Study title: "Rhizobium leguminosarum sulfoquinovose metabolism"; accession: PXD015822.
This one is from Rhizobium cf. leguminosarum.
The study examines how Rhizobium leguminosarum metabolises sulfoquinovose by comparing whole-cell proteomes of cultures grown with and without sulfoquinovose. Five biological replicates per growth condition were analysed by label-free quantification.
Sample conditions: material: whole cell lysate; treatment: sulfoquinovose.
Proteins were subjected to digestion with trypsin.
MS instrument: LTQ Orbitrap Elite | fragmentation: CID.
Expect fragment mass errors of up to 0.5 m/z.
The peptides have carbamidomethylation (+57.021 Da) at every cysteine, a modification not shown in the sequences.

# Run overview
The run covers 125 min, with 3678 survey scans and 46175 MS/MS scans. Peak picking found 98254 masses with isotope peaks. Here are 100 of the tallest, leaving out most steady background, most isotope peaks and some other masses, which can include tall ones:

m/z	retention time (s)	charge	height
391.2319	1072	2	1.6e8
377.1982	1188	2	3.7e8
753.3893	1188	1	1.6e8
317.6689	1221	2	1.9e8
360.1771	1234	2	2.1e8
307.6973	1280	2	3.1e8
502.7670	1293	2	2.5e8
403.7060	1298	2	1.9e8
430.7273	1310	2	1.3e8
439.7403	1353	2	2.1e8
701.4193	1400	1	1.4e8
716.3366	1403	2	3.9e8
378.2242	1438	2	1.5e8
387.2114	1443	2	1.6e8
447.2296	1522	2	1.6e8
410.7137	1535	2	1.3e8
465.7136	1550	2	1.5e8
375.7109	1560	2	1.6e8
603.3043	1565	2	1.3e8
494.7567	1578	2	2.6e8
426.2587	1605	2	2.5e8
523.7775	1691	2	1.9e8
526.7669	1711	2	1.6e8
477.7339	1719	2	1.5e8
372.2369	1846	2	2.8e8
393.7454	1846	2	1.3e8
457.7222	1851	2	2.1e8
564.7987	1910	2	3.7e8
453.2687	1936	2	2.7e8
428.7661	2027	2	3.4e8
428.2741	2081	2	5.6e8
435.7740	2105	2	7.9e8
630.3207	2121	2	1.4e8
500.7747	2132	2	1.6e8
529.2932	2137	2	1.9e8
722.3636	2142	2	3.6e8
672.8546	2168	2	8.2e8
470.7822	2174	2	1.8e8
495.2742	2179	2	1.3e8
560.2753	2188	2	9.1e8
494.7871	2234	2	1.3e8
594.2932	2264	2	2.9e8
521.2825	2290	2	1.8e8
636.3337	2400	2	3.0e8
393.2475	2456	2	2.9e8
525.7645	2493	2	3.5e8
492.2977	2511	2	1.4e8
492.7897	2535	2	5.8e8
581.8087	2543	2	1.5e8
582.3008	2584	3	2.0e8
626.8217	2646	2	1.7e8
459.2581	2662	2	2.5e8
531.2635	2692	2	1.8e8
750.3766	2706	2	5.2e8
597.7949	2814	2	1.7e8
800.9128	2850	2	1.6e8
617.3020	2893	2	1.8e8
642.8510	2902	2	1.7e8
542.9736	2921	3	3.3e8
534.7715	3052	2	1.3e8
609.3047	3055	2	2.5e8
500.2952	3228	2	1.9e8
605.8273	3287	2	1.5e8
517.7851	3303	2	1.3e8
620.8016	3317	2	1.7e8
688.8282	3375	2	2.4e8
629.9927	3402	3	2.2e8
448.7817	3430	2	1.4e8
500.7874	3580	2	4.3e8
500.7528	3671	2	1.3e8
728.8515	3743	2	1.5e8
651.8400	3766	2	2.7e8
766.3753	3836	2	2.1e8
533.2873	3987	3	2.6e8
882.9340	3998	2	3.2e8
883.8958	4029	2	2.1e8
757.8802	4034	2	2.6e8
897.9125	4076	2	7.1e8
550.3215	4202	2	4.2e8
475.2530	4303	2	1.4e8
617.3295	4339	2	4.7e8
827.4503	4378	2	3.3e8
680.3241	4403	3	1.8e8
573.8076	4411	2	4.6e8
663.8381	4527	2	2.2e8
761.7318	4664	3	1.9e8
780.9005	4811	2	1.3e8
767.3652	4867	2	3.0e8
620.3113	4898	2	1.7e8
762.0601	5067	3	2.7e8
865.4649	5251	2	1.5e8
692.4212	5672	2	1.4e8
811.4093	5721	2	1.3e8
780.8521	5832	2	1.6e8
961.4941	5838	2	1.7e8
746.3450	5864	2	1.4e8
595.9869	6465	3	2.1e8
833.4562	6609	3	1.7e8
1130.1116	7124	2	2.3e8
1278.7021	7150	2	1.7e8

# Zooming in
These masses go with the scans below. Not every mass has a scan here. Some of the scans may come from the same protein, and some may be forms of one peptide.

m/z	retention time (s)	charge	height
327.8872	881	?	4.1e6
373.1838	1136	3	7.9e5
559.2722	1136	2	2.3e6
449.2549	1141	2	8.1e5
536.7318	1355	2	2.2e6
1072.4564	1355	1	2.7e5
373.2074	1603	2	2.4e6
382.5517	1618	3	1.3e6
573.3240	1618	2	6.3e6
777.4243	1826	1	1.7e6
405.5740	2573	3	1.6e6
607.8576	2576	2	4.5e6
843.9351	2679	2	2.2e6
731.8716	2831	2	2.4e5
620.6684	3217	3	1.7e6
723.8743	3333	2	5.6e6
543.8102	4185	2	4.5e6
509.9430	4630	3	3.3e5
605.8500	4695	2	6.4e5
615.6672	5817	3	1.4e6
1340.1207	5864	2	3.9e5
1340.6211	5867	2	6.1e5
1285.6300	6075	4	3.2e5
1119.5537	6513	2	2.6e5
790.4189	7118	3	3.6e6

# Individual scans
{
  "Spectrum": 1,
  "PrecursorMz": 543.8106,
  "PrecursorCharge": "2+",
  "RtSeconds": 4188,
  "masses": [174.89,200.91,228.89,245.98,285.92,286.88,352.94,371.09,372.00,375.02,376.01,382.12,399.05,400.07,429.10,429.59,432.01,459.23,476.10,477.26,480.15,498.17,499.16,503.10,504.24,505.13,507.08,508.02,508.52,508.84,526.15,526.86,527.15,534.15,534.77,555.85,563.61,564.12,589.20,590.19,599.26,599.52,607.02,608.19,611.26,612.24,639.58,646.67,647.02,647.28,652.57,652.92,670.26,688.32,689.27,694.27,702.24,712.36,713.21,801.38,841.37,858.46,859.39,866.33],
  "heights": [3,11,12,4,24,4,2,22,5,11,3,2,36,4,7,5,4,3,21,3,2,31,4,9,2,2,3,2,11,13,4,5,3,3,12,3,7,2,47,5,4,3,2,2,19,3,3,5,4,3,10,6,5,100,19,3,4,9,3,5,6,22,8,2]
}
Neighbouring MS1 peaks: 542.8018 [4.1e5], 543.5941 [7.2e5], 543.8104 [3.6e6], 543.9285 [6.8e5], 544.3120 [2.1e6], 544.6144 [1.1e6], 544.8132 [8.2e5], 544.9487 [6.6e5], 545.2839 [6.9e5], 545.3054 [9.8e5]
Putative peptide: DLGIVLTEAR, secure, 99%
Source protein: NAD(P)-dependent oxidoreductase (HLI17_25850, A0A7Y2R945, Rhizobium laguerreae)
Labelled peaks: y2 = 245.98; y3 = 375.02; y4 = 476.10; y5 = 589.20; y6 = 688.32; y7 = 801.38; y8 = 858.46; b2 = 228.89; b3 = 285.92; b4 = 399.05; b5 = 498.17; b6 = 611.26; b7 = 712.36; y6-18 = 670.26; b5-18 = 480.15; b7-18 = 694.27; a2 = 200.91; a4 = 371.09; precursor-18^2+ = 534.77; y3 iso1 = 376.01; b4 iso1 = 400.07; y4 iso1 = 477.26; b5 iso1 = 499.16; y5 iso1 = 590.19; b6 iso1 = 612.24; y6 iso1 = 689.27; b7 iso1 = 713.21; y8 iso1 = 859.39

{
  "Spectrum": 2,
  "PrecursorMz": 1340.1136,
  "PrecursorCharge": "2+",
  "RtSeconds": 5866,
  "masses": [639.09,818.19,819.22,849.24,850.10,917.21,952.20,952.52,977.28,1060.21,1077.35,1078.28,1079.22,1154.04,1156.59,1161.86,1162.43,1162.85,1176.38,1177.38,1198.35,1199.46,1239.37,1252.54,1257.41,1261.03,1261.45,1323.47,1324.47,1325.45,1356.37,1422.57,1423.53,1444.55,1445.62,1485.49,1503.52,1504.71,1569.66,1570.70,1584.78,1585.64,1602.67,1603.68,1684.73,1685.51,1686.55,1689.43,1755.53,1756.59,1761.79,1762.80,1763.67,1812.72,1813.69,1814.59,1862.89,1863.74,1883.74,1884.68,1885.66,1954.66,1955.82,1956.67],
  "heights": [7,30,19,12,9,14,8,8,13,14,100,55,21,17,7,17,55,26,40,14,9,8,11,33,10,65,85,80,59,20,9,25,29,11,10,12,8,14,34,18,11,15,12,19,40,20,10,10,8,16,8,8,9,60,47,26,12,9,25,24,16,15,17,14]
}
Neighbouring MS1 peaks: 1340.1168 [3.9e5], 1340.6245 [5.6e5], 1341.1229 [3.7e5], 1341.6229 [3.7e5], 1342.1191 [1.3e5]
Putative peptide: SAPTPAEAAAGADFVFVCVGNDEDLR, secure, 99%
Source protein: NAD(P)-dependent oxidoreductase (HLI17_25850, A0A7Y2R945, Rhizobium laguerreae)
Labelled peaks: y7 = 818.19; y8 = 917.21; y9 = 1077.35; y10 = 1176.38; y11 = 1323.47; y12 = 1422.57; y13 = 1569.66; y14 = 1684.73; y16 = 1812.72; y17 = 1883.74; y18 = 1954.66; y22^2+ = 1162.43; y24^2+ = 1261.45; b14 = 1257.41; b16 = 1503.52; b17 = 1602.67; b10-18 = 849.24; b12-18 = 977.28; b14-18 = 1239.37; y7 iso1 = 819.22; y9 iso1 = 1078.28; y10 iso1 = 1177.38; y11 iso1 = 1324.47; y13 iso1 = 1570.70; y16 iso1 = 1813.69; y17 iso1 = 1884.68; y18 iso1 = 1955.82

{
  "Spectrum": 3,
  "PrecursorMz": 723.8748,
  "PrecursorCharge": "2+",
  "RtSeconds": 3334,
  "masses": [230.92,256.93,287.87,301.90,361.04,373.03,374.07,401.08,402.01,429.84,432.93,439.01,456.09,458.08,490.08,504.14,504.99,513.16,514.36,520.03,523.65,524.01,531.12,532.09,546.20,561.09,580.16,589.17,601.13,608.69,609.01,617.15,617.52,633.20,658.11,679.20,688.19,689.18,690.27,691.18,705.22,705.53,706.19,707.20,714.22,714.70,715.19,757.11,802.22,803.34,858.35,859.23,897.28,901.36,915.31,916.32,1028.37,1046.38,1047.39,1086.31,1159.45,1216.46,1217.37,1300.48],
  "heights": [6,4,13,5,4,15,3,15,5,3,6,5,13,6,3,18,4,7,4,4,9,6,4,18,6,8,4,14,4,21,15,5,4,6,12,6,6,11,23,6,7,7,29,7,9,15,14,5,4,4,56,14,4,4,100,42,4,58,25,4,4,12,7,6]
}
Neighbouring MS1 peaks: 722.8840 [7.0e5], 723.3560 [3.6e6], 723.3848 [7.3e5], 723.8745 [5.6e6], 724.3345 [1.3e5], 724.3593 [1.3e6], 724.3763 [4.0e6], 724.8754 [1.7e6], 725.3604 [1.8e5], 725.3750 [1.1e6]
Putative peptide: MVGLMGPAGSGQLTK, secure, 99%
Source protein: NAD(P)-dependent oxidoreductase (HLI17_25850, A0A7Y2R945, Rhizobium laguerreae)
Labelled peaks: y3 = 361.04; y5 = 546.20; y6 = 633.20; y7 = 690.27; y9 = 858.35; y10 = 915.31; y10^2+ = 458.08; y11 = 1046.38; y11^2+ = 523.65; y12 = 1159.45; y12^2+ = 580.16; y13 = 1216.46; y13^2+ = 608.69; b3 = 287.87; b4 = 401.08; b5 = 532.09; b6 = 589.17; b8 = 757.11; b10 = 901.36; b12 = 1086.31; b14 = 1300.48; y10-18 = 897.28; y11-18 = 1028.37; a4 = 373.03; a5 = 504.14; a6 = 561.09; y14^2+ or a7 = 658.11; precursor-18^2+ = 714.70; b4 iso1 = 402.01; y7 iso1 = 691.18; y9 iso1 = 859.23; y10 iso1 = 916.32; y11 iso1 = 1047.39; y13 iso1 = 1217.37

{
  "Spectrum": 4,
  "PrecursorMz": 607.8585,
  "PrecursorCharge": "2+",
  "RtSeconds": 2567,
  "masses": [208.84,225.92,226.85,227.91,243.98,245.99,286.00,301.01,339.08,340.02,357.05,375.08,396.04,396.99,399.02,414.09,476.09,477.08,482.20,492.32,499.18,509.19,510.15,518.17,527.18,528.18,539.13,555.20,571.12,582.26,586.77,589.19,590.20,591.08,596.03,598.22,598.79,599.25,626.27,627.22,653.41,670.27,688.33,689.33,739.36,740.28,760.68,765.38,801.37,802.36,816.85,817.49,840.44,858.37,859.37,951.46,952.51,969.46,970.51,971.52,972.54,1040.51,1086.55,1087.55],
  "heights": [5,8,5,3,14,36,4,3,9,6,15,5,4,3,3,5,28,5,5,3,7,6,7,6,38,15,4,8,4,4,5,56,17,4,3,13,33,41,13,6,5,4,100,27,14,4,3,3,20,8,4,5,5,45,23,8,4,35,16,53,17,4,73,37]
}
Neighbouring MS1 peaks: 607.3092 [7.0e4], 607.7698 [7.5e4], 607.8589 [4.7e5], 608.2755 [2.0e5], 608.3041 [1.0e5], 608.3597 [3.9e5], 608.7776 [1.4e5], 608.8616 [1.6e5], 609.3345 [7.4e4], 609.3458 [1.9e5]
Against scan 1, this peptide measures about 128.10 Da heavier. Shared peaks include scan 1's y2, y3, y4, y5, y6, y7 and y8. Shifted by that mass: that scan's b2 to 357.05 (b3 here), b3 to 414.09 (b4 here), b4 to 527.18 (b5 here), b5 to 626.27 (b6 here), b6 to 739.36 (b7 here).
Putative peptide: KDLGIVLTEAR, secure, 99%
Source protein: NAD(P)-dependent oxidoreductase (HLI17_25850, A0A7Y2R945, Rhizobium laguerreae)
Labelled peaks: y2 = 245.99; y3 = 375.08; y4 = 476.09; y5 = 589.19; y6 = 688.33; y7 = 801.37; y8 = 858.37; y9 = 971.52; y10 = 1086.55; b2 = 243.98; b3 = 357.05; b4 = 414.09; b5 = 527.18; b6 = 626.27; b7 = 739.36; b9 = 969.46; b10 = 1040.51; y5-18 = 571.12; y6-18 = 670.27; b2-18 = 225.92; b3-18 = 339.08; b4-18 = 396.04; b5-18 = 509.19; b5-17 = 510.15; b9-18 = 951.46; a5 = 499.18; precursor-18^2+ = 598.79; y4 iso1 = 477.08; b5 iso1 = 528.18; y5 iso1 = 590.20; b6 iso1 = 627.22; y6 iso1 = 689.33; b7 iso1 = 740.28; y7 iso1 = 802.36; y8 iso1 = 859.37; b9 iso1 = 970.51; y9 iso1 = 972.54; y10 iso1 = 1087.55

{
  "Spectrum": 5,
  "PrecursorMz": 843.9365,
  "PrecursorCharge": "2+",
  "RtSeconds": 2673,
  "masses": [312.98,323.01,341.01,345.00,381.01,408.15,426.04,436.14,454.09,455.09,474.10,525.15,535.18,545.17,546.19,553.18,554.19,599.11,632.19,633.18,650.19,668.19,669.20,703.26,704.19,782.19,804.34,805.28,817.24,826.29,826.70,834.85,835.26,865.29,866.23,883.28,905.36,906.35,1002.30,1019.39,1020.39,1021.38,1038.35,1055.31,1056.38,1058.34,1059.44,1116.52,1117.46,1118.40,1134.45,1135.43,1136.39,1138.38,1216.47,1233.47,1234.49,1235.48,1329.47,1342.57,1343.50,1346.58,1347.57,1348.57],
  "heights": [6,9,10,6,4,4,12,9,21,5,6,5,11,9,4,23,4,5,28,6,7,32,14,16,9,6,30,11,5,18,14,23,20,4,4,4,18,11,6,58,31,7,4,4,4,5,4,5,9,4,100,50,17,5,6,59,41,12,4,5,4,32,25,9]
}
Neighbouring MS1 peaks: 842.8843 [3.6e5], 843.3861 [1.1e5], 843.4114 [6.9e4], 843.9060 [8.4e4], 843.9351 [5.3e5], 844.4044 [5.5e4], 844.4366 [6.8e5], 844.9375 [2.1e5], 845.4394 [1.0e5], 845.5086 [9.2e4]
Putative peptide: PGSVLVDNTTASAEVAR, secure, 99%
Source protein: NAD(P)-dependent oxidoreductase (HLI17_25850, A0A7Y2R945, Rhizobium laguerreae)
Labelled peaks: y3 = 345.00; y4 = 474.10; y5 = 545.17; y6 = 632.19; y7 = 703.26; y8 = 804.34; y9 = 905.36; y10 = 1019.39; y11 = 1134.45; y12 = 1233.47; y13 = 1346.58; b4 = 341.01; b5 = 454.09; b6 = 553.18; b7 = 668.19; b8 = 782.19; b9 = 883.28; b11 = 1055.31; b14 = 1342.57; y10-17 = 1002.30; y11-18 = 1116.52; y11-17 = 1117.46; y12-17 = 1216.47; y13-17 = 1329.47; b4-18 = 323.01; b5-18 = 436.14; b6-18 = 535.18; b7-18 = 650.19; b9-18 = 865.29; b11-17 = 1038.35; a4 = 312.98; a6 = 525.15; precursor-18^2+ = 834.85; b5 iso1 = 455.09; y5 iso1 = 546.19; b6 iso1 = 554.19; y6 iso1 = 633.18; b7 iso1 = 669.20; y7 iso1 = 704.19; y8 iso1 = 805.28; y9 iso1 = 906.35; y10 iso1 = 1020.39; y11-17 iso1 = 1118.40; y11 iso1 = 1135.43; y12 iso1 = 1234.49; b14 iso1 = 1343.50; y13 iso1 = 1347.57

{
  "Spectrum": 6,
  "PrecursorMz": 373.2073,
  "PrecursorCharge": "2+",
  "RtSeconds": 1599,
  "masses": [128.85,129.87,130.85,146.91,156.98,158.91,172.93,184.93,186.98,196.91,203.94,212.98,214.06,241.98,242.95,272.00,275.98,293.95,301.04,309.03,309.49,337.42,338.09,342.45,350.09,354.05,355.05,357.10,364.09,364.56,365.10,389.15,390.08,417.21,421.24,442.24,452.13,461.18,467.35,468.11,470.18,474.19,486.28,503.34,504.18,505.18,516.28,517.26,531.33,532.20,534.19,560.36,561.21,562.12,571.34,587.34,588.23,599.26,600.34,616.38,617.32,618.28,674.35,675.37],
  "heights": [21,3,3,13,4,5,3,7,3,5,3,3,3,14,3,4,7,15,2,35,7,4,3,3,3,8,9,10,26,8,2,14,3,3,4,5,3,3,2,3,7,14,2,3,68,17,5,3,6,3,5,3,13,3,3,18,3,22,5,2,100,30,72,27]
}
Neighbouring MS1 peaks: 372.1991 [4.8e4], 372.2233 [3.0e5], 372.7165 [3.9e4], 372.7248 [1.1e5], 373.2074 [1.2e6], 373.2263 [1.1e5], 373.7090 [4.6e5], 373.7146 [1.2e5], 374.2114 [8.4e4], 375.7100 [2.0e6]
Putative peptide: AGLDIEK, secure, 98%
Source protein: NAD(P)-dependent oxidoreductase (HLI17_25850, A0A7Y2R945, Rhizobium laguerreae)
Labelled peaks: y1 = 146.91; y2 = 275.98; y3 = 389.15; y4 = 504.18; y5 = 617.32; y5^2+ = 309.03; y6 = 674.35; b2 = 128.85; b3 = 241.98; b4 = 357.10; b5 = 470.18; b6 = 599.26; b5-18 = 452.13; a3 = 214.06; precursor-18^2+ = 364.09; y3 iso1 = 390.08; y4 iso1 = 505.18; y5 iso1 = 618.28; y6 iso1 = 675.37

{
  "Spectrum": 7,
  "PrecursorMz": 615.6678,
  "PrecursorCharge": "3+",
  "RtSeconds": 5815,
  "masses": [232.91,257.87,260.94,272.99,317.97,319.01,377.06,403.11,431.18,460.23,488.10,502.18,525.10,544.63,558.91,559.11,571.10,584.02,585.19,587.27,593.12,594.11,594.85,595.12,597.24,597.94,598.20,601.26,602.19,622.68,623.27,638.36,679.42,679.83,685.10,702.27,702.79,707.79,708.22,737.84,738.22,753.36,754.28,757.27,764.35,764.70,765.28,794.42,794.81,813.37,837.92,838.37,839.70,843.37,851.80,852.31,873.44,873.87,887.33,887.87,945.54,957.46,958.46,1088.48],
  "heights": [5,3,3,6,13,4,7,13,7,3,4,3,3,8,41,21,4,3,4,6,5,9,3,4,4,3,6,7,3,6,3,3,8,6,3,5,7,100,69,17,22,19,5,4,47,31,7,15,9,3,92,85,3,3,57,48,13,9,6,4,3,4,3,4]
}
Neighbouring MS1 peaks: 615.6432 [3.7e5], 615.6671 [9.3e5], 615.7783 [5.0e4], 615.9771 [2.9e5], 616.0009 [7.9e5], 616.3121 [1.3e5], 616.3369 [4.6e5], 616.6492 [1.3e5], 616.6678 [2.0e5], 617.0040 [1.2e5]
Putative peptide: VAFIGLGVMGFPMAGHLK, secure, 99%
Source protein: NAD(P)-dependent oxidoreductase (HLI17_25850, A0A7Y2R945, Rhizobium laguerreae)
Labelled peaks: y5 = 525.10; y7 = 753.36; y9 = 957.46; y10 = 1088.48; y10^2+ = 544.63; y11^2+ = 594.11; y13^2+ = 679.42; y14^2+ = 707.79; y15^2+ = 764.35; y16^2+ = 837.92; y16^3+ = 558.91; y17^2+ = 873.44; b3 = 317.97; b4 = 431.18; b5 = 488.10; b6 = 601.26; b8 = 757.27; b10 = 945.54; a4 = 403.11; b6 iso1 = 602.19; y7 iso1 = 754.28

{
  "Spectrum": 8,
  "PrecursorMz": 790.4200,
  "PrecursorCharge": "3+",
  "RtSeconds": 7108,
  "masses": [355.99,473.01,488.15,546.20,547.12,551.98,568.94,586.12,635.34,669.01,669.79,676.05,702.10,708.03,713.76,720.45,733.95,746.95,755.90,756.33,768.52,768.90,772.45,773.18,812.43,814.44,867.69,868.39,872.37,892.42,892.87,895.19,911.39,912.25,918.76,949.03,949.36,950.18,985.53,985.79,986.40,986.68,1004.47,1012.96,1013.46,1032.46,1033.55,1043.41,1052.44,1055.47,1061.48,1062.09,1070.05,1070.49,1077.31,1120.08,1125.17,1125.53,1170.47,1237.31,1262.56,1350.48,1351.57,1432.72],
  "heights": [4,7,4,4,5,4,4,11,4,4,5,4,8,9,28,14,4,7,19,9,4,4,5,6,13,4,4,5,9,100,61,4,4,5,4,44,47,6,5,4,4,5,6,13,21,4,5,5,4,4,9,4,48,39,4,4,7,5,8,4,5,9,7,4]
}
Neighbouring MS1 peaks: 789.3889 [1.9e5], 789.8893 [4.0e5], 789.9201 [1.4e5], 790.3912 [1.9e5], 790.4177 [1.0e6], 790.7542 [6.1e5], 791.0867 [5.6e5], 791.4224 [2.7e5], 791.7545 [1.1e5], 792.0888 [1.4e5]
Putative peptide: MVNQICIAGLVQGLAEALHFGK, secure, 99%
Source protein: NAD(P)-dependent oxidoreductase (HLI17_25850, A0A7Y2R945, Rhizobium laguerreae)
Labelled peaks: y4 = 488.15; y8 = 872.37; y9 = 985.53; y11 = 1170.47; y12^2+ = 635.34; y14^2+ = 720.45; y15^2+ = 755.90; y16^2+ = 812.43; y17^2+ = 892.42; y18^2+ = 949.36; y19^2+ = 1013.46; y20^2+ = 1070.05; y20^3+ = 713.76; b4 = 473.01; b5 = 586.12; b8-18 = 912.25; y20-18^3+ or y20-17^3+ = 708.03; y20-17^2+ or y20-18^2+ = 1061.48

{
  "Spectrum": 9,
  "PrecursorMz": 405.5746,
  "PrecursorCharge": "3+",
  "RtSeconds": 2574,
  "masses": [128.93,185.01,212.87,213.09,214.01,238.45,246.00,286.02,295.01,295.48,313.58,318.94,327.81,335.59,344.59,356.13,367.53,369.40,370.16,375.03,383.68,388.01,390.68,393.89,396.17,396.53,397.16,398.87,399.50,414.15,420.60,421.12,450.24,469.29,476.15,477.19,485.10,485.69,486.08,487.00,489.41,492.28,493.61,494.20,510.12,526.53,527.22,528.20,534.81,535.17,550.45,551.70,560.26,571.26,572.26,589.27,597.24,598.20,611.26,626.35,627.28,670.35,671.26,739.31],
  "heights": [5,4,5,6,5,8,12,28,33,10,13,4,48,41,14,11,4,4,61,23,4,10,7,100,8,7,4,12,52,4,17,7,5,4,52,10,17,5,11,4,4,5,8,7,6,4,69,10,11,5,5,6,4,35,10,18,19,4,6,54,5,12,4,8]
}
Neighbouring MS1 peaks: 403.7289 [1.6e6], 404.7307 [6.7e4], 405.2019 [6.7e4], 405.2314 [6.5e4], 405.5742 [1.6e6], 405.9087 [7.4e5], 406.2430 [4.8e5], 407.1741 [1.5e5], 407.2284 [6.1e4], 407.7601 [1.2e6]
The same neutral mass as scan 4, in a different charge state and at about the same time. The peaks in common include that scan's b4, b5, b6, b7, y2, y3, y4 and y5.
Putative peptide: KDLGIVLTEAR, secure, 99%
Source protein: NAD(P)-dependent oxidoreductase (HLI17_25850, A0A7Y2R945, Rhizobium laguerreae)
Labelled peaks: y2 = 246.00; y3 = 375.03; y4 = 476.15; y4^2+ = 238.45; y5 = 589.27; y5^2+ = 295.01; y6^2+ = 344.59; b4 = 414.15; b5 = 527.22; b6 = 626.35; b6^2+ = 313.58; b7 = 739.31; b7^2+ = 370.16; b9^2+ = 485.10; y6-18 = 670.35; y10-18^2+ = 534.81; b4-18 = 396.17; b8^2+ or y8-18^2+ = 420.60; precursor-18^3+ = 399.50; y4 iso1 = 477.19; b5 iso1 = 528.20; b6 iso1 = 627.28

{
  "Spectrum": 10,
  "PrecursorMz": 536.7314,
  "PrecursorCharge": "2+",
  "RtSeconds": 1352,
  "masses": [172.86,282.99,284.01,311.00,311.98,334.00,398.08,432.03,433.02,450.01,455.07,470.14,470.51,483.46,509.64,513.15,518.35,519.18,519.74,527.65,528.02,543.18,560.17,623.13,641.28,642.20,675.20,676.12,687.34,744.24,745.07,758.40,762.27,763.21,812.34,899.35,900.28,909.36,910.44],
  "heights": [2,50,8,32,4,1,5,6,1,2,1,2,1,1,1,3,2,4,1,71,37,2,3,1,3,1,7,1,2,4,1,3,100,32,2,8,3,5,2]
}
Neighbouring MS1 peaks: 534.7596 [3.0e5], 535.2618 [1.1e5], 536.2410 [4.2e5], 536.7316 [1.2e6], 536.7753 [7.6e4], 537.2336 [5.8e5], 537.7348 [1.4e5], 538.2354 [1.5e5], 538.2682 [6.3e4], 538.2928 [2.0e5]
Putative peptide: YFSDKPGSGD, secure, 99%
Source protein: Ferredoxin (A4U53_29890, A0A179BGV6, Rhizobium leguminosarum)
Labelled peaks: y5 = 432.03; y6 = 560.17; y7 = 675.20; y8 = 762.27; y9 = 909.36; b2 = 311.00; b3 = 398.08; b4 = 513.15; b5 = 641.28; b9^2+ = 470.14; y8-18 = 744.24; a2 = 282.99; precursor-18^2+ = 527.65; y5 iso1 = 433.02; b5 iso1 = 642.20; y7 iso1 = 676.12; y8-18 iso1 = 745.07; y8 iso1 = 763.21; y9 iso1 = 910.44

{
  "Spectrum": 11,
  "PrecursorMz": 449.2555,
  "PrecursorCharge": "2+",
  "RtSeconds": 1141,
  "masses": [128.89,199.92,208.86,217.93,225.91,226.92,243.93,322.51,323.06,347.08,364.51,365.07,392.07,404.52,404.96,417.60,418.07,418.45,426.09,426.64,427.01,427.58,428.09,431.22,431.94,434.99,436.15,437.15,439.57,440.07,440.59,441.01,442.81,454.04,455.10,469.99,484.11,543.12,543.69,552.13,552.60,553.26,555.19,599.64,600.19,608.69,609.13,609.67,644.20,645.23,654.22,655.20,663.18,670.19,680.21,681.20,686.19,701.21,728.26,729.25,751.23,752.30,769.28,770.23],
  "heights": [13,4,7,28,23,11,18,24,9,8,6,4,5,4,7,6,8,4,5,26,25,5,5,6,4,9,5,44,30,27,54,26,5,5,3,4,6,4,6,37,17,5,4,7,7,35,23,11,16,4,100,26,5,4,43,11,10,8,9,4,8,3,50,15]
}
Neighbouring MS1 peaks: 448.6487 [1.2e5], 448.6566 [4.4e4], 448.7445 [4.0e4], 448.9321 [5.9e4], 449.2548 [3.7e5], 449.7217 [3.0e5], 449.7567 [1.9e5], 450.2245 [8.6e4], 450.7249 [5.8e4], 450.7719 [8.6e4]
Putative peptide: KDPLPEAK, secure, 99%
Source protein: Ferredoxin (A4U53_29890, A0A179BGV6, Rhizobium leguminosarum)
Labelled peaks: y2 = 217.93; y3 = 347.08; y6 = 654.22; y7 = 769.28; b2 = 243.93; b4 = 454.04; b6 = 680.21; b7 = 751.23; y1-18 = 128.89; y2-18 = 199.92; b2-18 = 225.91; b3-18 = 323.06; b4-17 = 437.15; b6-17 = 663.18; precursor-18^2+ = 440.59; y6 iso1 = 655.20; b6 iso1 = 681.20; y7 iso1 = 770.23

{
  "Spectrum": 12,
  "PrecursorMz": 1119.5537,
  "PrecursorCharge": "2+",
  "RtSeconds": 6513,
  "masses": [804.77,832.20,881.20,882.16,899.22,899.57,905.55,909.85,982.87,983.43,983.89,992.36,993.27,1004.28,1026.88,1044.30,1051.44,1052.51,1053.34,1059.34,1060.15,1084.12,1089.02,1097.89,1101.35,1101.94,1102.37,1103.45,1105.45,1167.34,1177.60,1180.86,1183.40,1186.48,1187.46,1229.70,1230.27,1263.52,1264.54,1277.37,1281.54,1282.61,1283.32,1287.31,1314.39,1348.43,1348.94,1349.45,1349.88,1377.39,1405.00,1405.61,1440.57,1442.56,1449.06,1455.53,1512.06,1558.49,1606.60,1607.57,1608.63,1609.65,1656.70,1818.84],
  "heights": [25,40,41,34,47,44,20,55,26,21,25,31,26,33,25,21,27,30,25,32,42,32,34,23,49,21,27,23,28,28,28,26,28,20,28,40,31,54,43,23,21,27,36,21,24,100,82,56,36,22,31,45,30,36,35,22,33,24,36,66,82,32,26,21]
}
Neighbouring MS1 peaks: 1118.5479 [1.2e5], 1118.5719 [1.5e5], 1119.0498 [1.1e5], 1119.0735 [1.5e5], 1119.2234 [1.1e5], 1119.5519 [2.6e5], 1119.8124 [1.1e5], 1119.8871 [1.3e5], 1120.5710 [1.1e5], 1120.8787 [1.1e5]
Putative peptide: LPVTAVVDQFYGDVQAMGGNR via the M+1 peak, favoured, 65%
Source protein: NAD(P)-dependent oxidoreductase (HLI17_25850, A0A7Y2R945, Rhizobium laguerreae), if the peptide is right
Labelled peaks: y8 = 832.20; y10 = 1004.28; y11 = 1167.34; y12 = 1314.39; y13 = 1442.56; y15 = 1656.70; b13 = 1405.61; b9-18 = 905.55; b10-18 = 1052.51; b10-18 iso1 = 1053.34

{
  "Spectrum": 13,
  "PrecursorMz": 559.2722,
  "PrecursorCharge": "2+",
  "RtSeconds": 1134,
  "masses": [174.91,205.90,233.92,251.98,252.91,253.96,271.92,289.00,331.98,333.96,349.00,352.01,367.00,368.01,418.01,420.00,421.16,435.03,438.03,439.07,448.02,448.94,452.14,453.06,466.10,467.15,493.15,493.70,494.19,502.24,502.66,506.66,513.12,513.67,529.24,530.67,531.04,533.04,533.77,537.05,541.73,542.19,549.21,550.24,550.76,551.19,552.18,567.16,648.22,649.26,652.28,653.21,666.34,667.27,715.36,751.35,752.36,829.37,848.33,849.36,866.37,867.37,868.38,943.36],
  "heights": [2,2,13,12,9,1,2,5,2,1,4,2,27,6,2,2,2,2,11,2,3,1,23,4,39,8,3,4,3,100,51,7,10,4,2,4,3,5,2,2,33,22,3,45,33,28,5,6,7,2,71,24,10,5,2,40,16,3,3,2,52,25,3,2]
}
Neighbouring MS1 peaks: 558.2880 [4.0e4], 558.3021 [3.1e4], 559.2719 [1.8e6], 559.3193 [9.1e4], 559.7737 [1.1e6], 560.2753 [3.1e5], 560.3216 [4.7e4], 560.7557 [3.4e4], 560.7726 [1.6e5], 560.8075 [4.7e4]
Putative peptide: GGHDVTVYNR, secure, 99%
Source protein: NAD(P)-dependent oxidoreductase (HLI17_25850, A0A7Y2R945, Rhizobium laguerreae)
Labelled peaks: y1 = 174.91; y2 = 289.00; y3 = 452.14; y4 = 551.19; y5 = 652.28; y6 = 751.35; y7 = 866.37; y8^2+ = 502.24; y9^2+ = 530.67; b3 = 251.98; b4 = 367.00; b5 = 466.10; b6 = 567.16; b7 = 666.34; b8 = 829.37; b9 = 943.36; y3-17 = 435.03; y7-18 = 848.33; b4-18 = 349.00; b5-18 = 448.02; b6-18 = 549.21; b7-18 = 648.22; b3-18 or b5^2+ = 233.92; precursor-18^2+ = 550.24; b4 iso1 = 368.01; y3 iso1 = 453.06; b5 iso1 = 467.15; y4 iso1 = 552.18; y5 iso1 = 653.21; b7 iso1 = 667.27; y6 iso1 = 752.36; y7 iso1 = 867.37

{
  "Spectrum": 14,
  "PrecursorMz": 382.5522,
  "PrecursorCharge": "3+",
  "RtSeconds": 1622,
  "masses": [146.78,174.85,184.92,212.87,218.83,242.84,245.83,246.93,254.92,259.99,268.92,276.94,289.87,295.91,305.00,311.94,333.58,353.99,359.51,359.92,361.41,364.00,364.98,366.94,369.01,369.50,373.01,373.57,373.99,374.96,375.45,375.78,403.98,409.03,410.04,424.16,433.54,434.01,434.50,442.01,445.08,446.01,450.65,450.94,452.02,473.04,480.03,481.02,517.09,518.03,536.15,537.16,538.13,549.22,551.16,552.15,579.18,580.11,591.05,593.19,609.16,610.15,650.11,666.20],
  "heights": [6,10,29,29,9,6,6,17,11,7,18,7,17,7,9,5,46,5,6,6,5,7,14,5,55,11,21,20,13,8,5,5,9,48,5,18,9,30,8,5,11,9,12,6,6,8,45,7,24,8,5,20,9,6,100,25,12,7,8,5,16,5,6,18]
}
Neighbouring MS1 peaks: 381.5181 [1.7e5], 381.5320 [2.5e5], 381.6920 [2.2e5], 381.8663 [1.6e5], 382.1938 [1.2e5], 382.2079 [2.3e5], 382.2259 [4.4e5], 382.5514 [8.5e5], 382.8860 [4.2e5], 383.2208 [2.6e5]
Putative peptide: ARPVIEAYAR, secure, 99%
Source protein: NAD(P)-dependent oxidoreductase (HLI17_25850, A0A7Y2R945, Rhizobium laguerreae)
Labelled peaks: y1 = 174.85; y3 = 409.03; y4 = 480.03; y5 = 609.16; y5^2+ = 305.00; b4 = 424.16; b5 = 537.16; b5^2+ = 268.92; b6 = 666.20; b6^2+ = 333.58; b7^2+ = 369.01; b8^2+ or y8-18^2+ = 450.65; y3 iso1 = 410.04; y4 iso1 = 481.02; b5 iso1 = 538.13; y5 iso1 = 610.15

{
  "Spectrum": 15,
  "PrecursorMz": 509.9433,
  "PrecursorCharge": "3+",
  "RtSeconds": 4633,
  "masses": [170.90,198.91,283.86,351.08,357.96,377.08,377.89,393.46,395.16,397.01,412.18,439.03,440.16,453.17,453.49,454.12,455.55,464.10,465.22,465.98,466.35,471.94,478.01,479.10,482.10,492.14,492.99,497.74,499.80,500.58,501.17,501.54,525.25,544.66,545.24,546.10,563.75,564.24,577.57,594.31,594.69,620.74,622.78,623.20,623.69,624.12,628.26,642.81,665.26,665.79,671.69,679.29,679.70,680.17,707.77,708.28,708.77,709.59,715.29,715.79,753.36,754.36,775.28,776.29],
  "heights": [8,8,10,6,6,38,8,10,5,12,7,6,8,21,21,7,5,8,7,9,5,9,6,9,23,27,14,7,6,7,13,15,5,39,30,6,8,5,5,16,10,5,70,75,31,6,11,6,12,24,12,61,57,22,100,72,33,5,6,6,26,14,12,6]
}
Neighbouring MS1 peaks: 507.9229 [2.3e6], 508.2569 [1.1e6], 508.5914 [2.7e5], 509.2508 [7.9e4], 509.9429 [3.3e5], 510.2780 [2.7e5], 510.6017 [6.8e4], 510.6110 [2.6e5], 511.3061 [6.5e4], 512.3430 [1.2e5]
Relative to scan 7, this peptide measures about 317.17 Da lighter. Recurring here: that scan's y5, y7, y10^2+, y11^2+, y13^2+ and y14^2+. Moved by the same mass, divided by the ion's charge: that scan's b8 to 440.16 (b5 here), b10 to 628.26 (b7 here), y16^3+ to 453.49 (y13^3+ here).
Putative peptide: IGLGVMGFPMAGHLK, secure, 99%
Source protein: NAD(P)-dependent oxidoreductase (HLI17_25850, A0A7Y2R945, Rhizobium laguerreae)
Labelled peaks: y5 = 525.25; y7 = 753.36; y7^2+ = 377.08; y9^2+ = 479.10; y10^2+ = 544.66; y11^2+ = 594.31; y12^2+ = 623.20; y13^2+ = 679.29; y13^3+ = 453.49; y14^2+ = 707.77; b5 = 440.16; b7 = 628.26; b8 = 775.28; y3 or y11^3+ = 397.01; y7 iso1 = 754.36; b8 iso1 = 776.29

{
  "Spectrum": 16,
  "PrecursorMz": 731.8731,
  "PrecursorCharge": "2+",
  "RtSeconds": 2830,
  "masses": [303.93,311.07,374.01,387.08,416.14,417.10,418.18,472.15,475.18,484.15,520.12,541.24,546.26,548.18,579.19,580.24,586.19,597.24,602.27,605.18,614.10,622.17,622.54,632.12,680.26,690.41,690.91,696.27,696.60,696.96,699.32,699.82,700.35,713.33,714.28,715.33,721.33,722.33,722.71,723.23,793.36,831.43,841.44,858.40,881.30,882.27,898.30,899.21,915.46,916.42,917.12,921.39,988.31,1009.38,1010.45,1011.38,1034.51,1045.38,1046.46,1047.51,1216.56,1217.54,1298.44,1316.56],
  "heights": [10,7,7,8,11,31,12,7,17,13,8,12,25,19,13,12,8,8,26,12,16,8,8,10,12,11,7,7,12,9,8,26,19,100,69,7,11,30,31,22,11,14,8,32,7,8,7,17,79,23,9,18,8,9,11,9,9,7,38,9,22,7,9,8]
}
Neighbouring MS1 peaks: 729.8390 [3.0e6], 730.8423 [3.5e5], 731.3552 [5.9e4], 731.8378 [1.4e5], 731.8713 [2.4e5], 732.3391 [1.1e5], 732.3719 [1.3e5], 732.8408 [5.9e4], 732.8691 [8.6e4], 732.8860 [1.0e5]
Relative to scan 3, the neutral mass is about 16.00 Da heavier. Shared peaks include that scan's y5, y7, y9, y10, y11 and y13. Moved by the same mass: scan 3's b3 to 303.93, b4 to 417.10, b5 to 548.18, b6 to 605.18, b14 to 1316.56.
Putative peptide: M(ox)VGLMGPAGSGQLTK, secure, 99%
Source protein: NAD(P)-dependent oxidoreductase (HLI17_25850, A0A7Y2R945, Rhizobium laguerreae)
Labelled peaks: y5 = 546.26; y7 = 690.41; y9 = 858.40; y10 = 915.46; y11 = 1046.46; y13 = 1216.56; b3 = 303.93; b4 = 417.10; b5 = 548.18; b6 = 605.18; b14 = 1316.56; y4-17 = 472.15; y9-17 = 841.44; y10-17 = 898.30; a5 = 520.12; precursor-18^2+ = 722.71; b4 iso1 = 418.18; y10 iso1 = 916.42; y11 iso1 = 1047.51; y13 iso1 = 1217.54

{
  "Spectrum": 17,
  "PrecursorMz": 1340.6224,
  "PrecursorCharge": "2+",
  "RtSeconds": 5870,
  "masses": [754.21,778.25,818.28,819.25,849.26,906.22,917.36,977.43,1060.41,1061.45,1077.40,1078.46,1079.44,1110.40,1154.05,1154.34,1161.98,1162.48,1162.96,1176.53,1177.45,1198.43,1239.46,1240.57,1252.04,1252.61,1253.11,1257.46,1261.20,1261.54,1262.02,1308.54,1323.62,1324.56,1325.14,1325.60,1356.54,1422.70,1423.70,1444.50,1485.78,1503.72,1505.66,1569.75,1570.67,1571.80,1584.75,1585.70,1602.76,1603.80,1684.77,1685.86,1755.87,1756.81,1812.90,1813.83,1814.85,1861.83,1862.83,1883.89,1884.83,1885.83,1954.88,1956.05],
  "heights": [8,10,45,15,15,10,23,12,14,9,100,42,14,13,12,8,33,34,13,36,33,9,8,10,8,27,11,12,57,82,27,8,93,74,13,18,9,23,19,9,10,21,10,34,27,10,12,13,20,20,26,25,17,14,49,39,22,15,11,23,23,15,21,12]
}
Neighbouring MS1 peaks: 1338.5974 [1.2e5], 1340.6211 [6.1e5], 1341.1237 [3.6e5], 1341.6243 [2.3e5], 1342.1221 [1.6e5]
Putative peptide: SAPTPAEAAAGADFVFVCVGNDEDLR via the M+1 peak, secure, 99%
Source protein: NAD(P)-dependent oxidoreductase (HLI17_25850, A0A7Y2R945, Rhizobium laguerreae)
Labelled peaks: y7 = 818.28; y8 = 917.36; y9 = 1077.40; y10 = 1176.53; y11 = 1323.62; y12 = 1422.70; y13 = 1569.75; y14 = 1684.77; y15 = 1755.87; y16 = 1812.90; y17 = 1883.89; y18 = 1954.88; y22^2+ = 1162.48; y24^2+ = 1261.54; b13 = 1110.40; b14 = 1257.46; b15 = 1356.54; b16 = 1503.72; b17 = 1602.76; b19 = 1861.83; y9-17 = 1060.41; y24-18^2+ = 1252.04; b12-18 = 977.43; b14-18 = 1239.46; b16-18 = 1485.78; b17-18 = 1584.75; y7 iso1 = 819.25; y9-17 iso1 = 1061.45; y9 iso1 = 1078.46; y10 iso1 = 1177.45; y11 iso1 = 1324.56; y12 iso1 = 1423.70; y13 iso1 = 1570.67; b17 iso1 = 1603.80; y14 iso1 = 1685.86; y15 iso1 = 1756.81; y16 iso1 = 1813.83; b19 iso1 = 1862.83; y17 iso1 = 1884.83; y18 iso1 = 1956.05

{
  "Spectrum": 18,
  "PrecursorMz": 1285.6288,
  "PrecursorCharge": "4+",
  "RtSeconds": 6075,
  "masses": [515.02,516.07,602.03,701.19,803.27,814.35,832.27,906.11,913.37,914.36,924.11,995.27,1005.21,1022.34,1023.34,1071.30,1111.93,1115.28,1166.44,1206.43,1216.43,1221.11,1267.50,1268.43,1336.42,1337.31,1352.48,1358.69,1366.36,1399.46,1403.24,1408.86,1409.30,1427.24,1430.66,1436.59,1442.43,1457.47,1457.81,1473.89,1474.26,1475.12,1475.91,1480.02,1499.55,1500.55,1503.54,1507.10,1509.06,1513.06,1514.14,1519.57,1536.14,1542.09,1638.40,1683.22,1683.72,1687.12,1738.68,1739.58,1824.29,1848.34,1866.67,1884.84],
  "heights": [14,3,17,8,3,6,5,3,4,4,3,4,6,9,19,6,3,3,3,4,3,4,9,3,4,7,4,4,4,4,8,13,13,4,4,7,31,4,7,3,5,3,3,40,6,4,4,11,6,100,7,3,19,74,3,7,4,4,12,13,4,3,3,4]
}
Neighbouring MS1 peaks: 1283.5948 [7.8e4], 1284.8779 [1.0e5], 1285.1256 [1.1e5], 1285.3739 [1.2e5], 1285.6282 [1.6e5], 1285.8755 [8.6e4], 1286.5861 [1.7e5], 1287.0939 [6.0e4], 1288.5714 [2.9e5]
Putative peptide: unknown

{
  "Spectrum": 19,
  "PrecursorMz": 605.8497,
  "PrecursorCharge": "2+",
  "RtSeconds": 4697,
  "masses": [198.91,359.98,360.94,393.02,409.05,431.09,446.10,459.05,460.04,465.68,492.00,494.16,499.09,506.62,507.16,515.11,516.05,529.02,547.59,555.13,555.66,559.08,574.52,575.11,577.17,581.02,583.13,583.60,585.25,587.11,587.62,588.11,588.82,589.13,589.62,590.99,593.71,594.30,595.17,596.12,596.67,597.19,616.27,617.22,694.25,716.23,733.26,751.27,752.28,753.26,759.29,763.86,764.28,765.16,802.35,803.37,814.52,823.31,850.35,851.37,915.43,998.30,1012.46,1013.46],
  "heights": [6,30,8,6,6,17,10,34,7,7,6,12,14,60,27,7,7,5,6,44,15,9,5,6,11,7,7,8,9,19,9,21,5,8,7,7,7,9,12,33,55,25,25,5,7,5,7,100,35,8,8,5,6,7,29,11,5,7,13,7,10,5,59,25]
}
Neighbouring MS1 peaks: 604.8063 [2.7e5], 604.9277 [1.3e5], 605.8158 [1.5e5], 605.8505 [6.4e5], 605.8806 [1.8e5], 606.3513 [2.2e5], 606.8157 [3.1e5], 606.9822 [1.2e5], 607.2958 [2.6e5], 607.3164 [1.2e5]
Putative peptide: TPPLWGIGLTR, secure, 99%
Source protein: Di-heme oxidoredictase family protein (A4A59_024840, A0ACD5F4J8, Rhizobium leguminosarum)
Labelled peaks: y4 = 446.10; y6 = 616.27; y7 = 802.35; y8 = 915.43; y9 = 1012.46; y9^2+ = 506.62; y10^2+ = 555.13; b2 = 198.91; b4 = 409.05; b5 = 595.17; b5-18 = 577.17; precursor-18^2+ = 596.67; y6 iso1 = 617.22; y7 iso1 = 803.37; y9 iso1 = 1013.46

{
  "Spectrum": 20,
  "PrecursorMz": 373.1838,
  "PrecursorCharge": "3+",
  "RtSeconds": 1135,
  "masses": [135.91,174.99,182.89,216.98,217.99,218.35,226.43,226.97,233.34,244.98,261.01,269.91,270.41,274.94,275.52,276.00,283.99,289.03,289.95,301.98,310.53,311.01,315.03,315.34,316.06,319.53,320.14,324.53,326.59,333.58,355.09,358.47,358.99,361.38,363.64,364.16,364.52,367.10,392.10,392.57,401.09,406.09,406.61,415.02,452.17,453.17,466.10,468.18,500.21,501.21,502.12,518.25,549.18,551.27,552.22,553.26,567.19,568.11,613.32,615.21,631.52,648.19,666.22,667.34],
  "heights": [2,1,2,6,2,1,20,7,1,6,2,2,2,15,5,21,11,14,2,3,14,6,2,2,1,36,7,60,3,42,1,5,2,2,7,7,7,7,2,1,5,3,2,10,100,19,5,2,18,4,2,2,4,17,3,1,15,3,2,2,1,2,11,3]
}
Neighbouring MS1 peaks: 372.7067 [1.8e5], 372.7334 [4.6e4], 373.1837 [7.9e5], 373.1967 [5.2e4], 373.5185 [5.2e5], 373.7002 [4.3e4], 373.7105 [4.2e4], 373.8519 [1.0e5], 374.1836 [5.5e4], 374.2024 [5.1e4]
The same neutral mass as scan 13, in a different charge state and at about the same time. The peaks in common include that scan's b4, b5, b6, b7, y2, y3 and y4.
Putative peptide: GGHDVTVYNR, secure, 99%
Source protein: NAD(P)-dependent oxidoreductase (HLI17_25850, A0A7Y2R945, Rhizobium laguerreae)
Labelled peaks: y2 = 289.03; y3 = 452.17; y4 = 551.27; y5^2+ = 326.59; b4 = 367.10; b5 = 466.10; b6 = 567.19; b6^2+ = 283.99; b7 = 666.22; b7^2+ = 333.58; b8^2+ = 415.02; b6-18 = 549.18; b7-18^2+ = 324.53; y3 iso1 = 453.17; y4 iso1 = 552.22; b6 iso1 = 568.11; b7 iso1 = 667.34

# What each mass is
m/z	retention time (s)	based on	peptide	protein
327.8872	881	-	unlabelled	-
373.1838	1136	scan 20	GGHDVTVYNR	NAD(P)-dependent oxidoreductase (A0A7Y2R945)
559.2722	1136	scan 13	GGHDVTVYNR	NAD(P)-dependent oxidoreductase (A0A7Y2R945)
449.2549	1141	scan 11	KDPLPEAK	Ferredoxin (A0A179BGV6)
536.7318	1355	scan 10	YFSDKPGSGD	Ferredoxin (A0A179BGV6)
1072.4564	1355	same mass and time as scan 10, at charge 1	YFSDKPGSGD	Ferredoxin (A0A179BGV6)
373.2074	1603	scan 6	AGLDIEK	NAD(P)-dependent oxidoreductase (A0A7Y2R945)
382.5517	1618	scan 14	ARPVIEAYAR	NAD(P)-dependent oxidoreductase (A0A7Y2R945)
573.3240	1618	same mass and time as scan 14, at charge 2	ARPVIEAYAR	NAD(P)-dependent oxidoreductase (A0A7Y2R945)
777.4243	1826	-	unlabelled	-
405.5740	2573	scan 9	KDLGIVLTEAR	NAD(P)-dependent oxidoreductase (A0A7Y2R945)
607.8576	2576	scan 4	KDLGIVLTEAR	NAD(P)-dependent oxidoreductase (A0A7Y2R945)
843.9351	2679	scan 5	PGSVLVDNTTASAEVAR	NAD(P)-dependent oxidoreductase (A0A7Y2R945)
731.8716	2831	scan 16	M(ox)VGLMGPAGSGQLTK	NAD(P)-dependent oxidoreductase (A0A7Y2R945)
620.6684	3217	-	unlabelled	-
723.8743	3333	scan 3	MVGLMGPAGSGQLTK	NAD(P)-dependent oxidoreductase (A0A7Y2R945)
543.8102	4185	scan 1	DLGIVLTEAR	NAD(P)-dependent oxidoreductase (A0A7Y2R945)
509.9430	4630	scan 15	IGLGVMGFPMAGHLK	NAD(P)-dependent oxidoreductase (A0A7Y2R945)
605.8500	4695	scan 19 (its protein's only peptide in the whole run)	TPPLWGIGLTR	Di-heme oxidoredictase family protein (A0ACD5F4J8) (rests on one peptide)
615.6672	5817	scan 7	VAFIGLGVMGFPMAGHLK	NAD(P)-dependent oxidoreductase (A0A7Y2R945)
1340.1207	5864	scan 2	SAPTPAEAAAGADFVFVCVGNDEDLR	NAD(P)-dependent oxidoreductase (A0A7Y2R945)
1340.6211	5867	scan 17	SAPTPAEAAAGADFVFVCVGNDEDLR via the M+1 peak	NAD(P)-dependent oxidoreductase (A0A7Y2R945)
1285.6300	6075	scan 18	unlabelled	-
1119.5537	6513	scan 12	LPVTAVVDQFYGDVQAMGGNR via the M+1 peak (uncertain)	NAD(P)-dependent oxidoreductase (A0A7Y2R945), if the peptide is right
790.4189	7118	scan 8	MVNQICIAGLVQGLAEALHFGK	NAD(P)-dependent oxidoreductase (A0A7Y2R945)

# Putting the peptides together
- Scans 1, 2, 3, 4, 5, 6, 7, 8, 9, 13, 14, 15, 16, 17 and 20: 11 peptides of NAD(P)-dependent oxidoreductase (HLI17_25850, A0A7Y2R945, Rhizobium laguerreae). These scans cover residues 4-21, 24-33, 49-74, 89-105, 149-195, 197-203 and 241-251 of its 289 residues. Scan 12 may belong here too.
- Scans 10 and 11: 2 peptides of Ferredoxin (A4U53_29890, A0A179BGV6, Rhizobium leguminosarum). These scans cover residues 84-91 and 103-112 of its 112 residues.